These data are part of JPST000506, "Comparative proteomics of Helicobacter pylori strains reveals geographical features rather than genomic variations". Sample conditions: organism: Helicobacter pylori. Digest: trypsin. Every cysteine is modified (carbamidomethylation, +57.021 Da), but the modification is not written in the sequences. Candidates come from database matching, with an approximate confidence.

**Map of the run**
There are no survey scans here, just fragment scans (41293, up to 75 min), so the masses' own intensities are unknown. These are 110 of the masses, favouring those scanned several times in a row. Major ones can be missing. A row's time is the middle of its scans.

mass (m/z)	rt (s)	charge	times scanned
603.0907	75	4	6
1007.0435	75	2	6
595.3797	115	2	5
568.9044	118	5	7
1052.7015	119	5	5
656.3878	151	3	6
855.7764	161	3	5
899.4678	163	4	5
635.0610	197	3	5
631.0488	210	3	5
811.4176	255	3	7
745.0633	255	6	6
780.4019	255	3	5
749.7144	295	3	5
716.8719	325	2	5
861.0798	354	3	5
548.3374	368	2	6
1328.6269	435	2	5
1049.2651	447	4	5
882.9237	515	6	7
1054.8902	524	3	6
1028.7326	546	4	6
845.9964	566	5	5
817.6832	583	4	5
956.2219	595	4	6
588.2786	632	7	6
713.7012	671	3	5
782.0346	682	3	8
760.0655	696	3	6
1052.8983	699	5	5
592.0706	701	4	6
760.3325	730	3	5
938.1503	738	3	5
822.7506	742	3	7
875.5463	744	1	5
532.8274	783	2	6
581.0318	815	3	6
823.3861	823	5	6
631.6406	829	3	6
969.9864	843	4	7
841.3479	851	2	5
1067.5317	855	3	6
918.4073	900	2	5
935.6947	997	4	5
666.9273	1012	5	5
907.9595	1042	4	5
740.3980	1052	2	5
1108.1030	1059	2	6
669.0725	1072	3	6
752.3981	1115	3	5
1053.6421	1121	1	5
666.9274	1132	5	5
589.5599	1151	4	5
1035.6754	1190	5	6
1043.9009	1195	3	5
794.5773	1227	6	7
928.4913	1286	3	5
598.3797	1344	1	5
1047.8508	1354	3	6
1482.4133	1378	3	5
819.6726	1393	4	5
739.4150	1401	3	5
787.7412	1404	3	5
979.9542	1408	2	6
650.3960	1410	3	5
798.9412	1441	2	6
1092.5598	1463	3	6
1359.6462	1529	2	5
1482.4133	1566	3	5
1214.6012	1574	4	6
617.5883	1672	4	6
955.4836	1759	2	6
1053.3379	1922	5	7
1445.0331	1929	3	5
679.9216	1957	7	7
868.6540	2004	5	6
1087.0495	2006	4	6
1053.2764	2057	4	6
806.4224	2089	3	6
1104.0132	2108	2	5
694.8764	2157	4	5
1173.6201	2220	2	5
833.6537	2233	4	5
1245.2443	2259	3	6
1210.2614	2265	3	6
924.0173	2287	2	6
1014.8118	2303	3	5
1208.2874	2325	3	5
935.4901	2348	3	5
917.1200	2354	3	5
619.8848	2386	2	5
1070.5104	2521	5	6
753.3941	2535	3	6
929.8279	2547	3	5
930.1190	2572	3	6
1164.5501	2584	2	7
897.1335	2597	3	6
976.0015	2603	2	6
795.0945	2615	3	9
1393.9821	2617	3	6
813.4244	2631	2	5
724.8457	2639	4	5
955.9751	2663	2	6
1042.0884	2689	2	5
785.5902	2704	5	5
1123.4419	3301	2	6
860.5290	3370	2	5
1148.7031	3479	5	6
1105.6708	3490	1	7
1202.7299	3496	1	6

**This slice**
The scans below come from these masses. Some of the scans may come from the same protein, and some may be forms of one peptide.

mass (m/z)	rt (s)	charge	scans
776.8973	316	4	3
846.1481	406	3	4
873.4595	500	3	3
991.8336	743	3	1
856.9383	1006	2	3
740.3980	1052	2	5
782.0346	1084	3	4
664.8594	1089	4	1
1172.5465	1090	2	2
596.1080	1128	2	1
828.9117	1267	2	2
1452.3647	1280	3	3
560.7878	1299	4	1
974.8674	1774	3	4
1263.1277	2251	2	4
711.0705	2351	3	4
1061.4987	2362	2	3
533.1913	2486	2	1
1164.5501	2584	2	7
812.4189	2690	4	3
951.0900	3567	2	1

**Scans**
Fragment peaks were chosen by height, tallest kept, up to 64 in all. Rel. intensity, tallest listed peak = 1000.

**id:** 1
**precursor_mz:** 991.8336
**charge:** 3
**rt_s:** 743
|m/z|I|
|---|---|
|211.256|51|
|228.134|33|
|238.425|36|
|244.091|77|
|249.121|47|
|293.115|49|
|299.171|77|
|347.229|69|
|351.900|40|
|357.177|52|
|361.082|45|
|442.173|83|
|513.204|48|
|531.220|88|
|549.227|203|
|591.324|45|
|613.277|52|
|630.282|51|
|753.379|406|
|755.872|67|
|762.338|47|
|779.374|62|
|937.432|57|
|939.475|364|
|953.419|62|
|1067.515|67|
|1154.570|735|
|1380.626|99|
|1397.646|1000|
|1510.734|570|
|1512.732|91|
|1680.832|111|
Peaks accounted for: y3 +LSK (347.229) | y6 +YNE (753.379) | y8 +SV (939.475) | y9 +Q (1067.515) | y10 +S (1154.570) | y12 +DQ (1397.646) | y13 +I (1510.734) | y13^2 (755.872) | y15 +GI (1680.832) | b5 (549.227) | b9 (953.419) | y12-17 (1380.626) | b5-18 (531.220) | b6-18 (630.282) | a2 (249.121) | int(VQ) (228.134) | int(DQ) (244.091) | int(QGI) (299.171) | int(IDQ) (357.177)
Call: EFNSAVFTGLVQGIIDQSQSVYNELSK
Certainty: 0.80
Other candidates: EFNSAVFTGLVQGIIDQSQSVYSELNK, probability 0.10
More than one sequence is compatible with the scan.
From: a variant or close relative of Outer membrane protein (BIZ48_06495, A0A1Q9JCE7), if the peptide is right

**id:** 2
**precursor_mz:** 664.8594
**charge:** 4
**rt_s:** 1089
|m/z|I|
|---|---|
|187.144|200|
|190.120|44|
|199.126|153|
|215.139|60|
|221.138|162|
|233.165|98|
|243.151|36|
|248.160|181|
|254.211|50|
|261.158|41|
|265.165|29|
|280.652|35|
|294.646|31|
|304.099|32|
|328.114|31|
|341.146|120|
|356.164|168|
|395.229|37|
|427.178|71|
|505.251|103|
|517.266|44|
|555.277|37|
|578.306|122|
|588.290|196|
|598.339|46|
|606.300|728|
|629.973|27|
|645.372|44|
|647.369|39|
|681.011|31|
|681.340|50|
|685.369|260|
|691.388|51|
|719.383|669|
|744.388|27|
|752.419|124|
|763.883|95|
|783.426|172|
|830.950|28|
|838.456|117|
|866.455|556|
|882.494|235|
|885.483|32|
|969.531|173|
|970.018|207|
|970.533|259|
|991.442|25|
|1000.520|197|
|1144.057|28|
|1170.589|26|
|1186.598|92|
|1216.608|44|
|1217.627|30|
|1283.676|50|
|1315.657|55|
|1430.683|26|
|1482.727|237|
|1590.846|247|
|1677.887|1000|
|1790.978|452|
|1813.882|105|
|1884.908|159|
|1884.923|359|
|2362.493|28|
Peaks accounted for: y2 +TK (248.160) | y3 +F (395.229) | y10^2 (645.372) | y12^2 +VD (752.419) | y13 +S (1590.846) | y14 +S (1677.887) | y15 +L (1790.978) | y16^2 +F (969.531) | b4 (505.251) | b5 +T (606.300) | b6 +L (719.383) | b7 +F (866.455) | b5-18 (588.290) | b5-18^2 (294.646) | a5 (578.306) | a6 (691.388) | a7 (838.456) | int(TL-28) (187.144) | int(TL) (215.139) | int(LF-28) (233.165) | int(LF) (261.158) | y16^2 isotope (970.018) | y16^2 2nd isotope (970.533)
Call: RFSNTLFLSSVDRYFTTLLFTK
Certainty: 0.99
From: Membrane protein insertase YidC (yidC, A0ABD7CEQ5)

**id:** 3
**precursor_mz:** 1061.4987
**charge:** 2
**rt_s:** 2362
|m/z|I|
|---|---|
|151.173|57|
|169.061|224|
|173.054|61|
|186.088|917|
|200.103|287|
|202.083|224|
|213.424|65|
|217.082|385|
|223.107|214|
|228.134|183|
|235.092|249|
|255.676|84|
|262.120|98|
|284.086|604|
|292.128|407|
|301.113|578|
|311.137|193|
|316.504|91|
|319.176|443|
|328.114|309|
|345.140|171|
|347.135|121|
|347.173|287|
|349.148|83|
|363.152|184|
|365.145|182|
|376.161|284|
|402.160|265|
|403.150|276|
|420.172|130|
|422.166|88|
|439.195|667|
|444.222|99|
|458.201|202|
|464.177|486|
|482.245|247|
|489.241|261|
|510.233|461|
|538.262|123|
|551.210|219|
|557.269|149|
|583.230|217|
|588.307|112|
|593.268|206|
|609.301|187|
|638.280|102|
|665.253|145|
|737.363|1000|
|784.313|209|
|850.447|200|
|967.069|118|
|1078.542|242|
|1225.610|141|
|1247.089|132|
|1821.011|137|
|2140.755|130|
Peaks accounted for: y2 +DT (235.092) | y3 +Q (363.152) | y4 +G (420.172) | y5 +Y (583.230) | y7 +NS (784.313) | b3 +GAA (200.103) | b4 +F (347.173) | b5 +Y (510.233) | b7 +QV (737.363) | b8 +I (850.447) | b10 +NN (1078.542) | b11 +F (1225.610) | y2-18 (217.082) | y3-18 (345.140) | y4-18 (402.160) | y4-17 (403.150) | a4 (319.176) | a5 (482.245) | int(GQD) (301.113) | int(NSY-18) (347.135) | int(YGQ) (349.148) | int(NSY) (365.145) | int(NNF) (376.161) | int(NSYG) (422.166) | int(FYQ) (439.195) | int(YGQD) (464.177) | int(INNF) (489.241) | int(FYQV) (538.262)
Call: GAAFYQVINNFINSYGQDT
Certainty: 0.99
From: Heme transporter BhuA (bhuA_1, A0AAD1DAA1)

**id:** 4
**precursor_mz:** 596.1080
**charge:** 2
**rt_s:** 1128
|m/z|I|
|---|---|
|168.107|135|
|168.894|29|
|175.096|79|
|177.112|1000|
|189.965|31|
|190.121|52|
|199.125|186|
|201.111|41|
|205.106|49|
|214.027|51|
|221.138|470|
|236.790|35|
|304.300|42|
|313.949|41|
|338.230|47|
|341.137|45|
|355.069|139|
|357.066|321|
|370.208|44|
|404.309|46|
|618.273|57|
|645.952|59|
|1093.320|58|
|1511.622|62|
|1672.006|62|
Peaks accounted for: nothing assigned
Call: unknown

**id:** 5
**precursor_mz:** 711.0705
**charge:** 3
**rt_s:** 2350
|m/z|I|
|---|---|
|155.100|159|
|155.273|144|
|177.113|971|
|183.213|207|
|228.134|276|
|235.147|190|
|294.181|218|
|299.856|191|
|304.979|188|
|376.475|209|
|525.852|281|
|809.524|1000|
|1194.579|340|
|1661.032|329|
Peaks accounted for: y2 +FK (294.181) | y9 (1194.579) | b7 (809.524) | b9^2 +KL (525.852)
Call: RALLEILKLFYENFSFK
Certainty: 0.90
From: Beta sliding clamp (B0X64_10510, A0A4Y4XE32)

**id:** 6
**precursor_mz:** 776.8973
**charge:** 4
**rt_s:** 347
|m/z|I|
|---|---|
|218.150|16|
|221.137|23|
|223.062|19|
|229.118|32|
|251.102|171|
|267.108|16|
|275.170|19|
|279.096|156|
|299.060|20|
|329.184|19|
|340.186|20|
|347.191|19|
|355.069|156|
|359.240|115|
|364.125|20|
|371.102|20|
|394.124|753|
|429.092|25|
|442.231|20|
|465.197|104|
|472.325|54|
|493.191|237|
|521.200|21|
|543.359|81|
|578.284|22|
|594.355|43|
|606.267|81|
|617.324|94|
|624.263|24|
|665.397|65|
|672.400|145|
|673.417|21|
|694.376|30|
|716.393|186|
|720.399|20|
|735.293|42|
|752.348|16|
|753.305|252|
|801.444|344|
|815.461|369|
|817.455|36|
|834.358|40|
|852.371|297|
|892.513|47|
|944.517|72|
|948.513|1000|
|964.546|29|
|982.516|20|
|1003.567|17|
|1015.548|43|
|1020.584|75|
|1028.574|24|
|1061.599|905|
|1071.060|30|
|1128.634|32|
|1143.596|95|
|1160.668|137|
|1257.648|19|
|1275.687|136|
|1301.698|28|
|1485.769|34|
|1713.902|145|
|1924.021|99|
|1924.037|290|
Peaks accounted for: y2 +AK (218.150) | y3 +E (347.191) | y6 +AYI (694.376) | y8 +HL (944.517) | y9 +A (1015.548) | y10 +I (1128.634) | y15 (1713.902) | y17 +PL (1924.037) | b2 +EH (267.108) | b5 +DEL (624.263) | b6 +E (753.305) | b7 +V (852.371) | y3-18 (329.184) | b3-18 (364.125) | b6-18 (735.293) | b7-18 (834.358) | int(PLE) (340.186)
Call: EHDELEVIDTPLEVDLEIAHLAYIEAK
Certainty: 0.99
From: a variant or close relative of 3-octaprenyl-4-hydroxybenzoate carboxy-lyase (ubiD, A0AAD1G3T4)

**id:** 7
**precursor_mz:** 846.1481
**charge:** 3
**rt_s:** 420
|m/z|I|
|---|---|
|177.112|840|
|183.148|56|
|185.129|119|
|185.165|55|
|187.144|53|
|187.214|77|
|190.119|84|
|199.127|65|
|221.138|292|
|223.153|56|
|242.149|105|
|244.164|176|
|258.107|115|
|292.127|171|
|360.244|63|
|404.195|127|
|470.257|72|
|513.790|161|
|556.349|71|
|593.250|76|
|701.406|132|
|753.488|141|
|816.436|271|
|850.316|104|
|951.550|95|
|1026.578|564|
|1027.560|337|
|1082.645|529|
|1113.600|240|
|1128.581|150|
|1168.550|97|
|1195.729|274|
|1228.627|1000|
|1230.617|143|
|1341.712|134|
Peaks accounted for: y2 +PK (244.164) | y3 +C (404.195) | y6 +IAL (701.406) | y7 +D (816.436) | y9 +PL (1026.578) | y9^2 (513.790) | y10 +S (1113.600) | y11 +D (1228.627) | y12 +I (1341.712) | b7 (753.488) | b10 +DTL (1082.645) | b11 +I (1195.729) | b9-18 (951.550) | int(IA) (185.129)
Call: IKGELVLDTLIIDSPLDIALCPK
Certainty: 0.60
Other candidates: LKGELVLDTLIIDSPLDIALCPK, probability 0.30
The I/L forms fit the peaks equally well.
From: tRNA U34 carboxymethyltransferase (cmoB, O25173)

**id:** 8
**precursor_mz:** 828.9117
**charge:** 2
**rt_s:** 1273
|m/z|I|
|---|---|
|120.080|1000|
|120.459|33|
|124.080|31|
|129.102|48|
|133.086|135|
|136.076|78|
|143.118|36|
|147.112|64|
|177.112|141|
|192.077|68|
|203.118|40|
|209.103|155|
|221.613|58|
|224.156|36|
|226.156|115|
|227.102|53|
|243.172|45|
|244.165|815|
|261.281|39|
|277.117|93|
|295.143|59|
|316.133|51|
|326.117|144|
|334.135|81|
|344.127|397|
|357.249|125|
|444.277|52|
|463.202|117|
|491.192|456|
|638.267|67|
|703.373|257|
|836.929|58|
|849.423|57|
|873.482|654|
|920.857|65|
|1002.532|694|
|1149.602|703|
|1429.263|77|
Peaks accounted for: y1 +K (147.112) | y2 +P (244.165) | y3 +L (357.249) | y4 +S (444.277) | y6 +CV (703.373) | y8 +GL (873.482) | y9 +E (1002.532) | y10 +F (1149.602) | y1-18 (129.102) | y2-18 (226.156) | int(FE) (277.117) | int(FF) (295.143) | int(FEG-18) (316.133) | int(FEG) (334.135) | imm. F (120.080)
Call: CSLFFEGLCVSLPK
Certainty: 0.99
From: Radical SAM protein (BIZ48_07340, A0A1Q9JC31) (or a close relative)

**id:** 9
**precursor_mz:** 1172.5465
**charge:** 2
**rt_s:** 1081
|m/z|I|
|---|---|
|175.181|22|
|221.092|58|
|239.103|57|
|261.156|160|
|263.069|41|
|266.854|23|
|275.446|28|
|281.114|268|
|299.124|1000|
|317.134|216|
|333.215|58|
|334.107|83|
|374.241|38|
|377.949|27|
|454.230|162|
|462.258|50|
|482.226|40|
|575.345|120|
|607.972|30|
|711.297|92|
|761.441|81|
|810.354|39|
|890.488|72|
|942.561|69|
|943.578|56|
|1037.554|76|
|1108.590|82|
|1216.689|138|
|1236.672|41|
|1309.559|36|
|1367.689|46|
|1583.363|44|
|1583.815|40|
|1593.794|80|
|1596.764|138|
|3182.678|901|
Peaks accounted for: y3 +SVK (333.215) | y4 +E (462.258) | y5 +L (575.345) | y7 +SV (761.441) | y8 +E (890.488) | y9 +F (1037.554) | y10 +A (1108.590) | y11 +Q (1236.672) | y12 +M (1367.689) | y14 +ND (1596.764)
Call: VLADM(ox)AMNDMQAFESVLESVK
Certainty: 0.55
Other candidates: VLADMAM(ox)NDMQAFESVLESVK, probability 0.40
The site of the modification is ambiguous.
From: Large ribosomal subunit protein bL20 (rplT, A0A0L0Q7E5)

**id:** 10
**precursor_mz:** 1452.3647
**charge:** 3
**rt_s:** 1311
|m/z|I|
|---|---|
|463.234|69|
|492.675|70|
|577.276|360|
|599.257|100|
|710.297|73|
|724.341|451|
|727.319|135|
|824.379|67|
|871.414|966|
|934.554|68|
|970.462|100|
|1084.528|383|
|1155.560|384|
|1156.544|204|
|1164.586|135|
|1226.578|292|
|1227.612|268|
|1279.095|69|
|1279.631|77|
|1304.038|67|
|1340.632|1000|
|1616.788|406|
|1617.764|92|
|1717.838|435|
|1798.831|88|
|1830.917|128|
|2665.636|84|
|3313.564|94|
Peaks accounted for: y4 (463.234) | y5 +N (577.276) | y6 +F (724.341) | y7 +F (871.414) | y8 +V (970.462) | y9 +N (1084.528) | y10 +A (1155.560) | y11 +A (1226.578) | y12 +N (1340.632) | y14 +YL (1616.788) | y15 +T (1717.838) | y16 +L (1830.917) | y22^2 (1279.095) | b11 (1164.586) | b17 (1798.831) | int(PNMQQ) (599.257) | int(PNMQQQ) (727.319)
Call: VLSTIGSQTNYGTNTNFPNMQQQLTYLNAANVFFNAMNK
Certainty: 0.90
From: Outer membrane protein (BIZ48_06495, A0A1Q9JCE7)

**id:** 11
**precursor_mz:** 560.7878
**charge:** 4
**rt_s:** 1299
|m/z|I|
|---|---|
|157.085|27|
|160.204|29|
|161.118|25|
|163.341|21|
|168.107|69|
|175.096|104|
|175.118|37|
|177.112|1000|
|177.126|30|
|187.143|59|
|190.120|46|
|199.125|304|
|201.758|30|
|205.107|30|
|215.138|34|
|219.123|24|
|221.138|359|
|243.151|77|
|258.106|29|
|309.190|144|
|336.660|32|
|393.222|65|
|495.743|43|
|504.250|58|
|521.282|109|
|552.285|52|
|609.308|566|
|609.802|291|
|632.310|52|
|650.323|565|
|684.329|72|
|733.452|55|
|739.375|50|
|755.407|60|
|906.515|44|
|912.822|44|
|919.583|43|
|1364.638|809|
Peaks accounted for: y1 +R (175.118) | y3 +FA (393.222) | y4 +Q (521.282) | y5 +E (650.323) | b8^2 (495.743) | b9^2 +L (552.285) | b10^2 +N (609.308) | b11 +M(ox) (1364.638) | b12^2 +L (739.375) | y4-17 (504.250) | y5-18 (632.310) | int(EQ) (258.106) | b10^2 isotope (609.802)
Call: RFSSIFDHLNM(ox)LIEQFAR
Certainty: 0.99
From: histidine kinase (arsS, A0AAW8XGY1)

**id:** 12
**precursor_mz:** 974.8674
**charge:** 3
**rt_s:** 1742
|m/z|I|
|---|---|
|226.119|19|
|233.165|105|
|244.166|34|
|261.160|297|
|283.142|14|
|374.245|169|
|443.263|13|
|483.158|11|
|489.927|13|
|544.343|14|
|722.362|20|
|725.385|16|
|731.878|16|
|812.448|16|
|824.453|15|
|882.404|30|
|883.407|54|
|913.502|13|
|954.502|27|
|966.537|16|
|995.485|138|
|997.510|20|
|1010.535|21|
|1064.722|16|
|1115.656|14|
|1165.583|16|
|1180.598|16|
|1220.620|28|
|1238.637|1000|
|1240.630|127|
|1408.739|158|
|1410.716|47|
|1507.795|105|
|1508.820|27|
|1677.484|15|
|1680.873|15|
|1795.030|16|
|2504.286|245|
Peaks accounted for: y2 +PK (244.166) | y6 (725.385) | y11 (1238.637) | y13 +GI (1408.739) | y14 +V (1507.795) | b2 +LF (261.160) | b3 +I (374.245) | b5 +LG (544.343) | y11-18 (1220.620) | a2 (233.165) | y14 isotope (1508.820)
Call: LFILGESLGGVESLVGIPALMTHACIPK
Certainty: 0.90
From: Cystathionine gamma-synthase (BB451_00905, A0AB73RRE6)

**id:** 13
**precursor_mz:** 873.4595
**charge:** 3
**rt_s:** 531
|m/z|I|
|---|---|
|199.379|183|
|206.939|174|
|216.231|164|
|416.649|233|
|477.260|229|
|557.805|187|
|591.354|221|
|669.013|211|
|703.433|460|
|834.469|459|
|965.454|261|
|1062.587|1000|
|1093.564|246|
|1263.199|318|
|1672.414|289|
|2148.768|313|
Peaks accounted for: y5 (477.260) | y7 +IL (703.433) | y8 +M (834.469) | y10 +DL (1062.587)
Call: TGNLVSVISVDDENLDLMILTASAK
Certainty: 0.60
Other candidates: other, probability 0.40
From: DNA gyrase subunit A (gyrA, A0A6S6PDX9), if the peptide is right

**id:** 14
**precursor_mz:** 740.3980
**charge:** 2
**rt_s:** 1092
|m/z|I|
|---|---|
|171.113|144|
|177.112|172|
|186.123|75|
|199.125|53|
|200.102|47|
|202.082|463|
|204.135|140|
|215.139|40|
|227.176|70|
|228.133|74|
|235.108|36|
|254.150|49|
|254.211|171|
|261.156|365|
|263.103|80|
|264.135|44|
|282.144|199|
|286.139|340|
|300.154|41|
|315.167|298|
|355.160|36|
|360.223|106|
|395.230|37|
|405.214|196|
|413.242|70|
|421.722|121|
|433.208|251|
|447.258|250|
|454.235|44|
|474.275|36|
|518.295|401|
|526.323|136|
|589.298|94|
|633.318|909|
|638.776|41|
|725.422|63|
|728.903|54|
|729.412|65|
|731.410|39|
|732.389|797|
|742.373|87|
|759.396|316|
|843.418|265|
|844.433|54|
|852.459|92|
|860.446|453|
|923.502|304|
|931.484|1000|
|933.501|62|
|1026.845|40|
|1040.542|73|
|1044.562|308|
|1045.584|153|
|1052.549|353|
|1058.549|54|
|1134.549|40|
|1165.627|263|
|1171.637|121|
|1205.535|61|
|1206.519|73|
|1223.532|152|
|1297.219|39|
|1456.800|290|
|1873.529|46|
Peaks accounted for: y2 +GK (204.135) | y7 (852.459) | y8 +A (923.502) | y9 +E (1052.549) | y10 +L (1165.627) | b2 +SN (202.082) | b3 +L (315.167) | y2-18 (186.123)
Call: SNLLEALYCLVGK
Certainty: 0.99
From: ATPase AAA (AA973_01780, A0A1A9H824)

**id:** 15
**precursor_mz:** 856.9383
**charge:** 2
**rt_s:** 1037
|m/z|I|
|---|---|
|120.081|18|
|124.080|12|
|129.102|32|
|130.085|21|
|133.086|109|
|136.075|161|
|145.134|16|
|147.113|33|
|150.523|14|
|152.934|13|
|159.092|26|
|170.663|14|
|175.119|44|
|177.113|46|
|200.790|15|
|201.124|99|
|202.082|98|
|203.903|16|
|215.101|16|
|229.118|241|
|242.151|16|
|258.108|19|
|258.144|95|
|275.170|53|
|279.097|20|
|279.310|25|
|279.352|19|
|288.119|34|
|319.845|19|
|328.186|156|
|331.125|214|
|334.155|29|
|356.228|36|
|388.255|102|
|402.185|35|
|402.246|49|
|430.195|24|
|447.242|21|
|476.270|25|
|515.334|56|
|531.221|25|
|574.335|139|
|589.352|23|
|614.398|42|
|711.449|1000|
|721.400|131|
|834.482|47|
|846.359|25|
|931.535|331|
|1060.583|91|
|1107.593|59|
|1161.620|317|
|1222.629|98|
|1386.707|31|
Peaks accounted for: y1 +K (147.113) | y2 +Q (275.170) | y3 +I (388.255) | y4 +W (574.335) | y5 +F (721.400) | y6 +L (834.482) | y8 +SW (1107.593) | y9 +D (1222.629) | b2 +ID (229.118) | b3 +V (328.186) | y1-18 (129.102) | y1-17 (130.085) | y2-17 (258.144) | a2 (201.124) | int(WLF) (447.242) | imm. F (120.081) | imm. Y (136.075) | imm. W (159.092)
Call: IDVYDSWLFWIQK
Certainty: 0.99
From: TolC family protein (AM496_06450, A0ABD4B4D6)

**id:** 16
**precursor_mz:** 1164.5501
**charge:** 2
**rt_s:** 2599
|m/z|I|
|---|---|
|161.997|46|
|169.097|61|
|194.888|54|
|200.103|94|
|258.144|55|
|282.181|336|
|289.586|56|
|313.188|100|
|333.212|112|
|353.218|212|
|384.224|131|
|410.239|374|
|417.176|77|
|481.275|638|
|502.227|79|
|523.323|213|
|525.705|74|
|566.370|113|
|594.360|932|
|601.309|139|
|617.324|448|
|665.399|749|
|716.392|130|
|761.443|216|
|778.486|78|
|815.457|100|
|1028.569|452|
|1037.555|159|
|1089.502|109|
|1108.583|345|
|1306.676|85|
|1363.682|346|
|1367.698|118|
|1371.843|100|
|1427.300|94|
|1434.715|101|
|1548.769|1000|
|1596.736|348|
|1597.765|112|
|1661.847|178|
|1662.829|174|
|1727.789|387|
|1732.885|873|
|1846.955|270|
Peaks accounted for: y3 +SVK (333.212) | y7 (761.443) | y9 +FE (1037.555) | y10 +A (1108.583) | y12 +MQ (1367.698) | y14 +ND (1596.736) | y15 +M (1727.789) | b6 (601.309) | y14 isotope (1597.765)
Call: VLADMAMNDMQAFESVLESVK
Certainty: 0.90
From: Large ribosomal subunit protein bL20 (rplT, A0A0L0Q7E5)
Likely interfering peptide: APLAQIAINAGYDGGVVVNEVQK [z=2] - b2 (169.097) | b3 (282.181) | b4 (353.218) | b5 (481.275) | b6 (594.360) | y5 (617.324) | b7 (665.399) | y6 (716.392) | b8 (778.486) | y7 (815.457) | y10 (1028.569) | y12 (1306.676) | y13 (1363.682) | y14 (1434.715) | y15 (1548.769) | y16 (1661.847) | y17 (1732.885)

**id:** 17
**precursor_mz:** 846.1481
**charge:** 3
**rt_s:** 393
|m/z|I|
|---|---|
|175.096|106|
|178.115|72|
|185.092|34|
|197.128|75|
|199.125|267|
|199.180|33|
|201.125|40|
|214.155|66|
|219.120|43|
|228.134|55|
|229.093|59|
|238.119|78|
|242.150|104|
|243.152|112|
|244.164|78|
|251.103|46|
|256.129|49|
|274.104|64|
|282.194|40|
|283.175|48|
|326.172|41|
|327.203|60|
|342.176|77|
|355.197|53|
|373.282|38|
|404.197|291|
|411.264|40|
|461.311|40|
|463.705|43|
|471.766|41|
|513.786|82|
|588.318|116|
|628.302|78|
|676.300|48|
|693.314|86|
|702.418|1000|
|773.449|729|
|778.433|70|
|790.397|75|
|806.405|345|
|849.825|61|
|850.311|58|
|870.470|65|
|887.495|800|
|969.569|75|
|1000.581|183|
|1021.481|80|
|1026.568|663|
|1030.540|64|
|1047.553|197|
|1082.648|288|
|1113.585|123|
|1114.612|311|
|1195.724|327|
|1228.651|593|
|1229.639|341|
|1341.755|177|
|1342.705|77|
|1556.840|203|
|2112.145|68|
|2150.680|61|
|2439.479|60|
Peaks accounted for: y2 +PK (244.164) | y3 +C (404.197) | y5 +AL (588.318) | y9 (1026.568) | y9^2 (513.786) | y10 +S (1113.585) | y11 +D (1228.651) | y12 +I (1341.755) | b9 (969.569) | b10 +L (1082.648) | b11 +I (1195.724) | int(PLD) (326.172) | y11 isotope (1229.639)
Call: IKGELVLDTLIIDSPLDIALCPK
Certainty: 0.60
Other candidates: LKGELVLDTLIIDSPLDIALCPK, probability 0.30
The I/L forms fit the peaks equally well.
From: tRNA U34 carboxymethyltransferase (cmoB, O25173)

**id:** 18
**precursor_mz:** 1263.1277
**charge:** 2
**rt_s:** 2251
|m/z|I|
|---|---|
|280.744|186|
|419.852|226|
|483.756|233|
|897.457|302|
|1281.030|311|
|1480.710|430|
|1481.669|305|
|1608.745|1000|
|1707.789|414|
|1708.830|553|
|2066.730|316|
Peaks accounted for: y7 (897.457) | y11 (1480.710) | y12 +Q (1608.745) | y13 +V (1707.789)
Call: QSVYLQVVQQYYEYFNNLAR
Certainty: 0.60
Other candidates: other, probability 0.40
From: TolC family protein (AM496_06450, A0ABD4B4D6), if the peptide is right

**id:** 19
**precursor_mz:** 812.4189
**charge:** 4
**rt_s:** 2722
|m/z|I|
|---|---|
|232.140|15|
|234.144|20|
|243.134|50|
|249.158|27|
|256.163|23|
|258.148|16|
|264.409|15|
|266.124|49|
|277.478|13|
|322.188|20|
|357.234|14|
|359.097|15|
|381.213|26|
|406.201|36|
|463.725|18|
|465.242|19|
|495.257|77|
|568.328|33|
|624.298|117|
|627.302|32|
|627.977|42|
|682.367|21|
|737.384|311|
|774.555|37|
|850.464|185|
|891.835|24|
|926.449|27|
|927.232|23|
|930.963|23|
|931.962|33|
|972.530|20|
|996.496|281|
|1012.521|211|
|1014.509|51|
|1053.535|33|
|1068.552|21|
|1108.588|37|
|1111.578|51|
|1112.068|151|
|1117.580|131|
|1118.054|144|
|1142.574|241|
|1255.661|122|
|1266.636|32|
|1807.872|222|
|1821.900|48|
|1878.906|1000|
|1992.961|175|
Peaks accounted for: y2 +SK (234.144) | y3 +F (381.213) | y4 +N (495.257) | y5 +E (624.298) | y6 +L (737.384) | y7 +I (850.464) | y9 +EY (1142.574) | y10 +I (1255.661) | b3 +HAI (322.188) | b5 +FV (568.328) | b6 +N (682.367) | b8 +ED (926.449) | b8^2 (463.725) | b16 (1807.872) | b17 +A (1878.906) | b18^2 +I (996.496) | b20^2 +IE (1117.580) | y18-17^2 (1068.552) | b17-18^2 (930.963) | int(IE) (243.134) | int(IEY) (406.201)
Call: HAIFVNEDAPNLRDTNAIIEYILENFSK
Certainty: 0.99
From: 3-octaprenyl-4-hydroxybenzoate carboxy-lyase (ubiD, A0AAD1G3T4) (or a close relative)

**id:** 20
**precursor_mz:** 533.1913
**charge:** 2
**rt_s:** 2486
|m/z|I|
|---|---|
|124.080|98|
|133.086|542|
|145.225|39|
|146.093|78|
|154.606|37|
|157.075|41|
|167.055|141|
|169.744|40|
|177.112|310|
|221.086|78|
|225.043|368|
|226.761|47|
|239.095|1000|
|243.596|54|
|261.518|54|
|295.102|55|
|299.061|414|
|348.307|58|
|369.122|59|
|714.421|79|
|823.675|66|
Peaks accounted for: nothing assigned
Call: unidentified

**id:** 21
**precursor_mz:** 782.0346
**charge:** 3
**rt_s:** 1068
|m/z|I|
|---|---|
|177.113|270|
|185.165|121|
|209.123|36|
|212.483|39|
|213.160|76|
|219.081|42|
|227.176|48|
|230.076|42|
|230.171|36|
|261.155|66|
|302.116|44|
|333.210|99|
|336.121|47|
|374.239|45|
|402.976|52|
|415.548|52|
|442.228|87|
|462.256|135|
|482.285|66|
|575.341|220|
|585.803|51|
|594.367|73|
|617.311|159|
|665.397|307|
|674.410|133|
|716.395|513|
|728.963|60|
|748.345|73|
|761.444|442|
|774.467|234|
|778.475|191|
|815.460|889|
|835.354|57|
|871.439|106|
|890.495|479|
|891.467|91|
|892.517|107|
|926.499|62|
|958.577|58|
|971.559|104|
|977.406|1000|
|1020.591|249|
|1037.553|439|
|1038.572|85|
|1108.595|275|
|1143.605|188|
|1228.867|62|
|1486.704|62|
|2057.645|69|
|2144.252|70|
Against scan 16, this peptide measures about 16.00 Da heavier. Shared peaks include that scan's y3, y7, y9 and y10. Moved by the same mass: scan 16's b6 to 617.311.
Peaks accounted for: y3 +SVK (333.210) | y4 +E (462.256) | y5 +L (575.341) | y6 +V (674.410) | y7 +S (761.444) | y8 +E (890.495) | y9 +F (1037.553) | y10 +A (1108.595) | b2 +VL (213.160) | b6 (617.311) | b7 +M (748.345) | b9 +ND (977.406) | a2 (185.165) | int(M(ox)A) (219.081) | int(ND) (230.076) | y9 isotope (1038.572)
Call: VLADM(ox)AMNDMQAFESVLESVK
Certainty: 0.85
Other candidates: VLADMAM(ox)NDMQAFESVLESVK, probability 0.10
The site of the modification is ambiguous.
From: Large ribosomal subunit protein bL20 (rplT, A0A0L0Q7E5)

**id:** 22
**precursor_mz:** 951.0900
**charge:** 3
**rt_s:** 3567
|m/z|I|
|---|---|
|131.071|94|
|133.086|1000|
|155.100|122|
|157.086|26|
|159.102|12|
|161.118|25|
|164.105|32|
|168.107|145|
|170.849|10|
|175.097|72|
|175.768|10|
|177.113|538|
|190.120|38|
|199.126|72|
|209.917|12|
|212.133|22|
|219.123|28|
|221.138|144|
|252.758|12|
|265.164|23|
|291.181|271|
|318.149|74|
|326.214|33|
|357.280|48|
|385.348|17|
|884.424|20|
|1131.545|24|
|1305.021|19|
Peaks accounted for: nothing assigned
Call: not identified

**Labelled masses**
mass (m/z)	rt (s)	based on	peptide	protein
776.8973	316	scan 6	EHDELEVIDTPLEVDLEIAHLAYIEAK	a variant or close relative of ubiD
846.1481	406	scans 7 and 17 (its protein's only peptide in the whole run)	IKGELVLDTLIIDSPLDIALCPK (I or L uncertain)	cmoB (rests on one peptide)
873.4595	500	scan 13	TGNLVSVISVDDENLDLMILTASAK (uncertain)	gyrA, if the peptide is right
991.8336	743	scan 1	EFNSAVFTGLVQGIIDQSQSVYNELSK (uncertain)	a variant or close relative of Outer membrane protein (A0A1Q9JCE7), if the peptide is right
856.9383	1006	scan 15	IDVYDSWLFWIQK	TolC family protein (A0ABD4B4D6)
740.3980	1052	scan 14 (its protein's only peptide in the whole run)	SNLLEALYCLVGK	ATPase AAA (A0A1A9H824) (rests on one peptide)
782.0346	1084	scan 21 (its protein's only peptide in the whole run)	VLADM(ox)AMNDMQAFESVLESVK (site uncertain)	rplT (rests on one peptide)
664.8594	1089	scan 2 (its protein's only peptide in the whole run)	RFSNTLFLSSVDRYFTTLLFTK	yidC (rests on one peptide)
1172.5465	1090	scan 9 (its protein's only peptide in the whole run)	VLADM(ox)AMNDMQAFESVLESVK (site uncertain)	rplT (rests on one peptide)
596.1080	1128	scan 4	no label	-
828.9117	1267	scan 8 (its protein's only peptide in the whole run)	CSLFFEGLCVSLPK	Radical SAM protein (A0A1Q9JC31) (or a close relative) (rests on one peptide)
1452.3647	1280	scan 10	VLSTIGSQTNYGTNTNFPNMQQQLTYLNAANVFFNAMNK	Outer membrane protein (A0A1Q9JCE7)
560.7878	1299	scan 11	RFSSIFDHLNM(ox)LIEQFAR	arsS
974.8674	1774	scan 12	LFILGESLGGVESLVGIPALMTHACIPK	Cystathionine gamma-synthase (A0AB73RRE6)
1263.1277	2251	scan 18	QSVYLQVVQQYYEYFNNLAR (uncertain)	TolC family protein (A0ABD4B4D6), if the peptide is right
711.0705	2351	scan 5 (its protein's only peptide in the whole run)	RALLEILKLFYENFSFK	Beta sliding clamp (A0A4Y4XE32) (rests on one peptide)
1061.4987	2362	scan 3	GAAFYQVINNFINSYGQDT	Heme transporter BhuA (A0AAD1DAA1)
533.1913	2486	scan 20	no label	-
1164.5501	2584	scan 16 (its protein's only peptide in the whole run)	VLADMAMNDMQAFESVLESVK	rplT (rests on one peptide)
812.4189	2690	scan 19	HAIFVNEDAPNLRDTNAIIEYILENFSK	ubiD (or a close relative)
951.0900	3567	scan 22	no label	-

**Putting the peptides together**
- Scans 6 and 19: 2 peptides of 3-octaprenyl-4-hydroxybenzoate carboxy-lyase (ubiD, A0AAD1G3T4) or of its close relatives.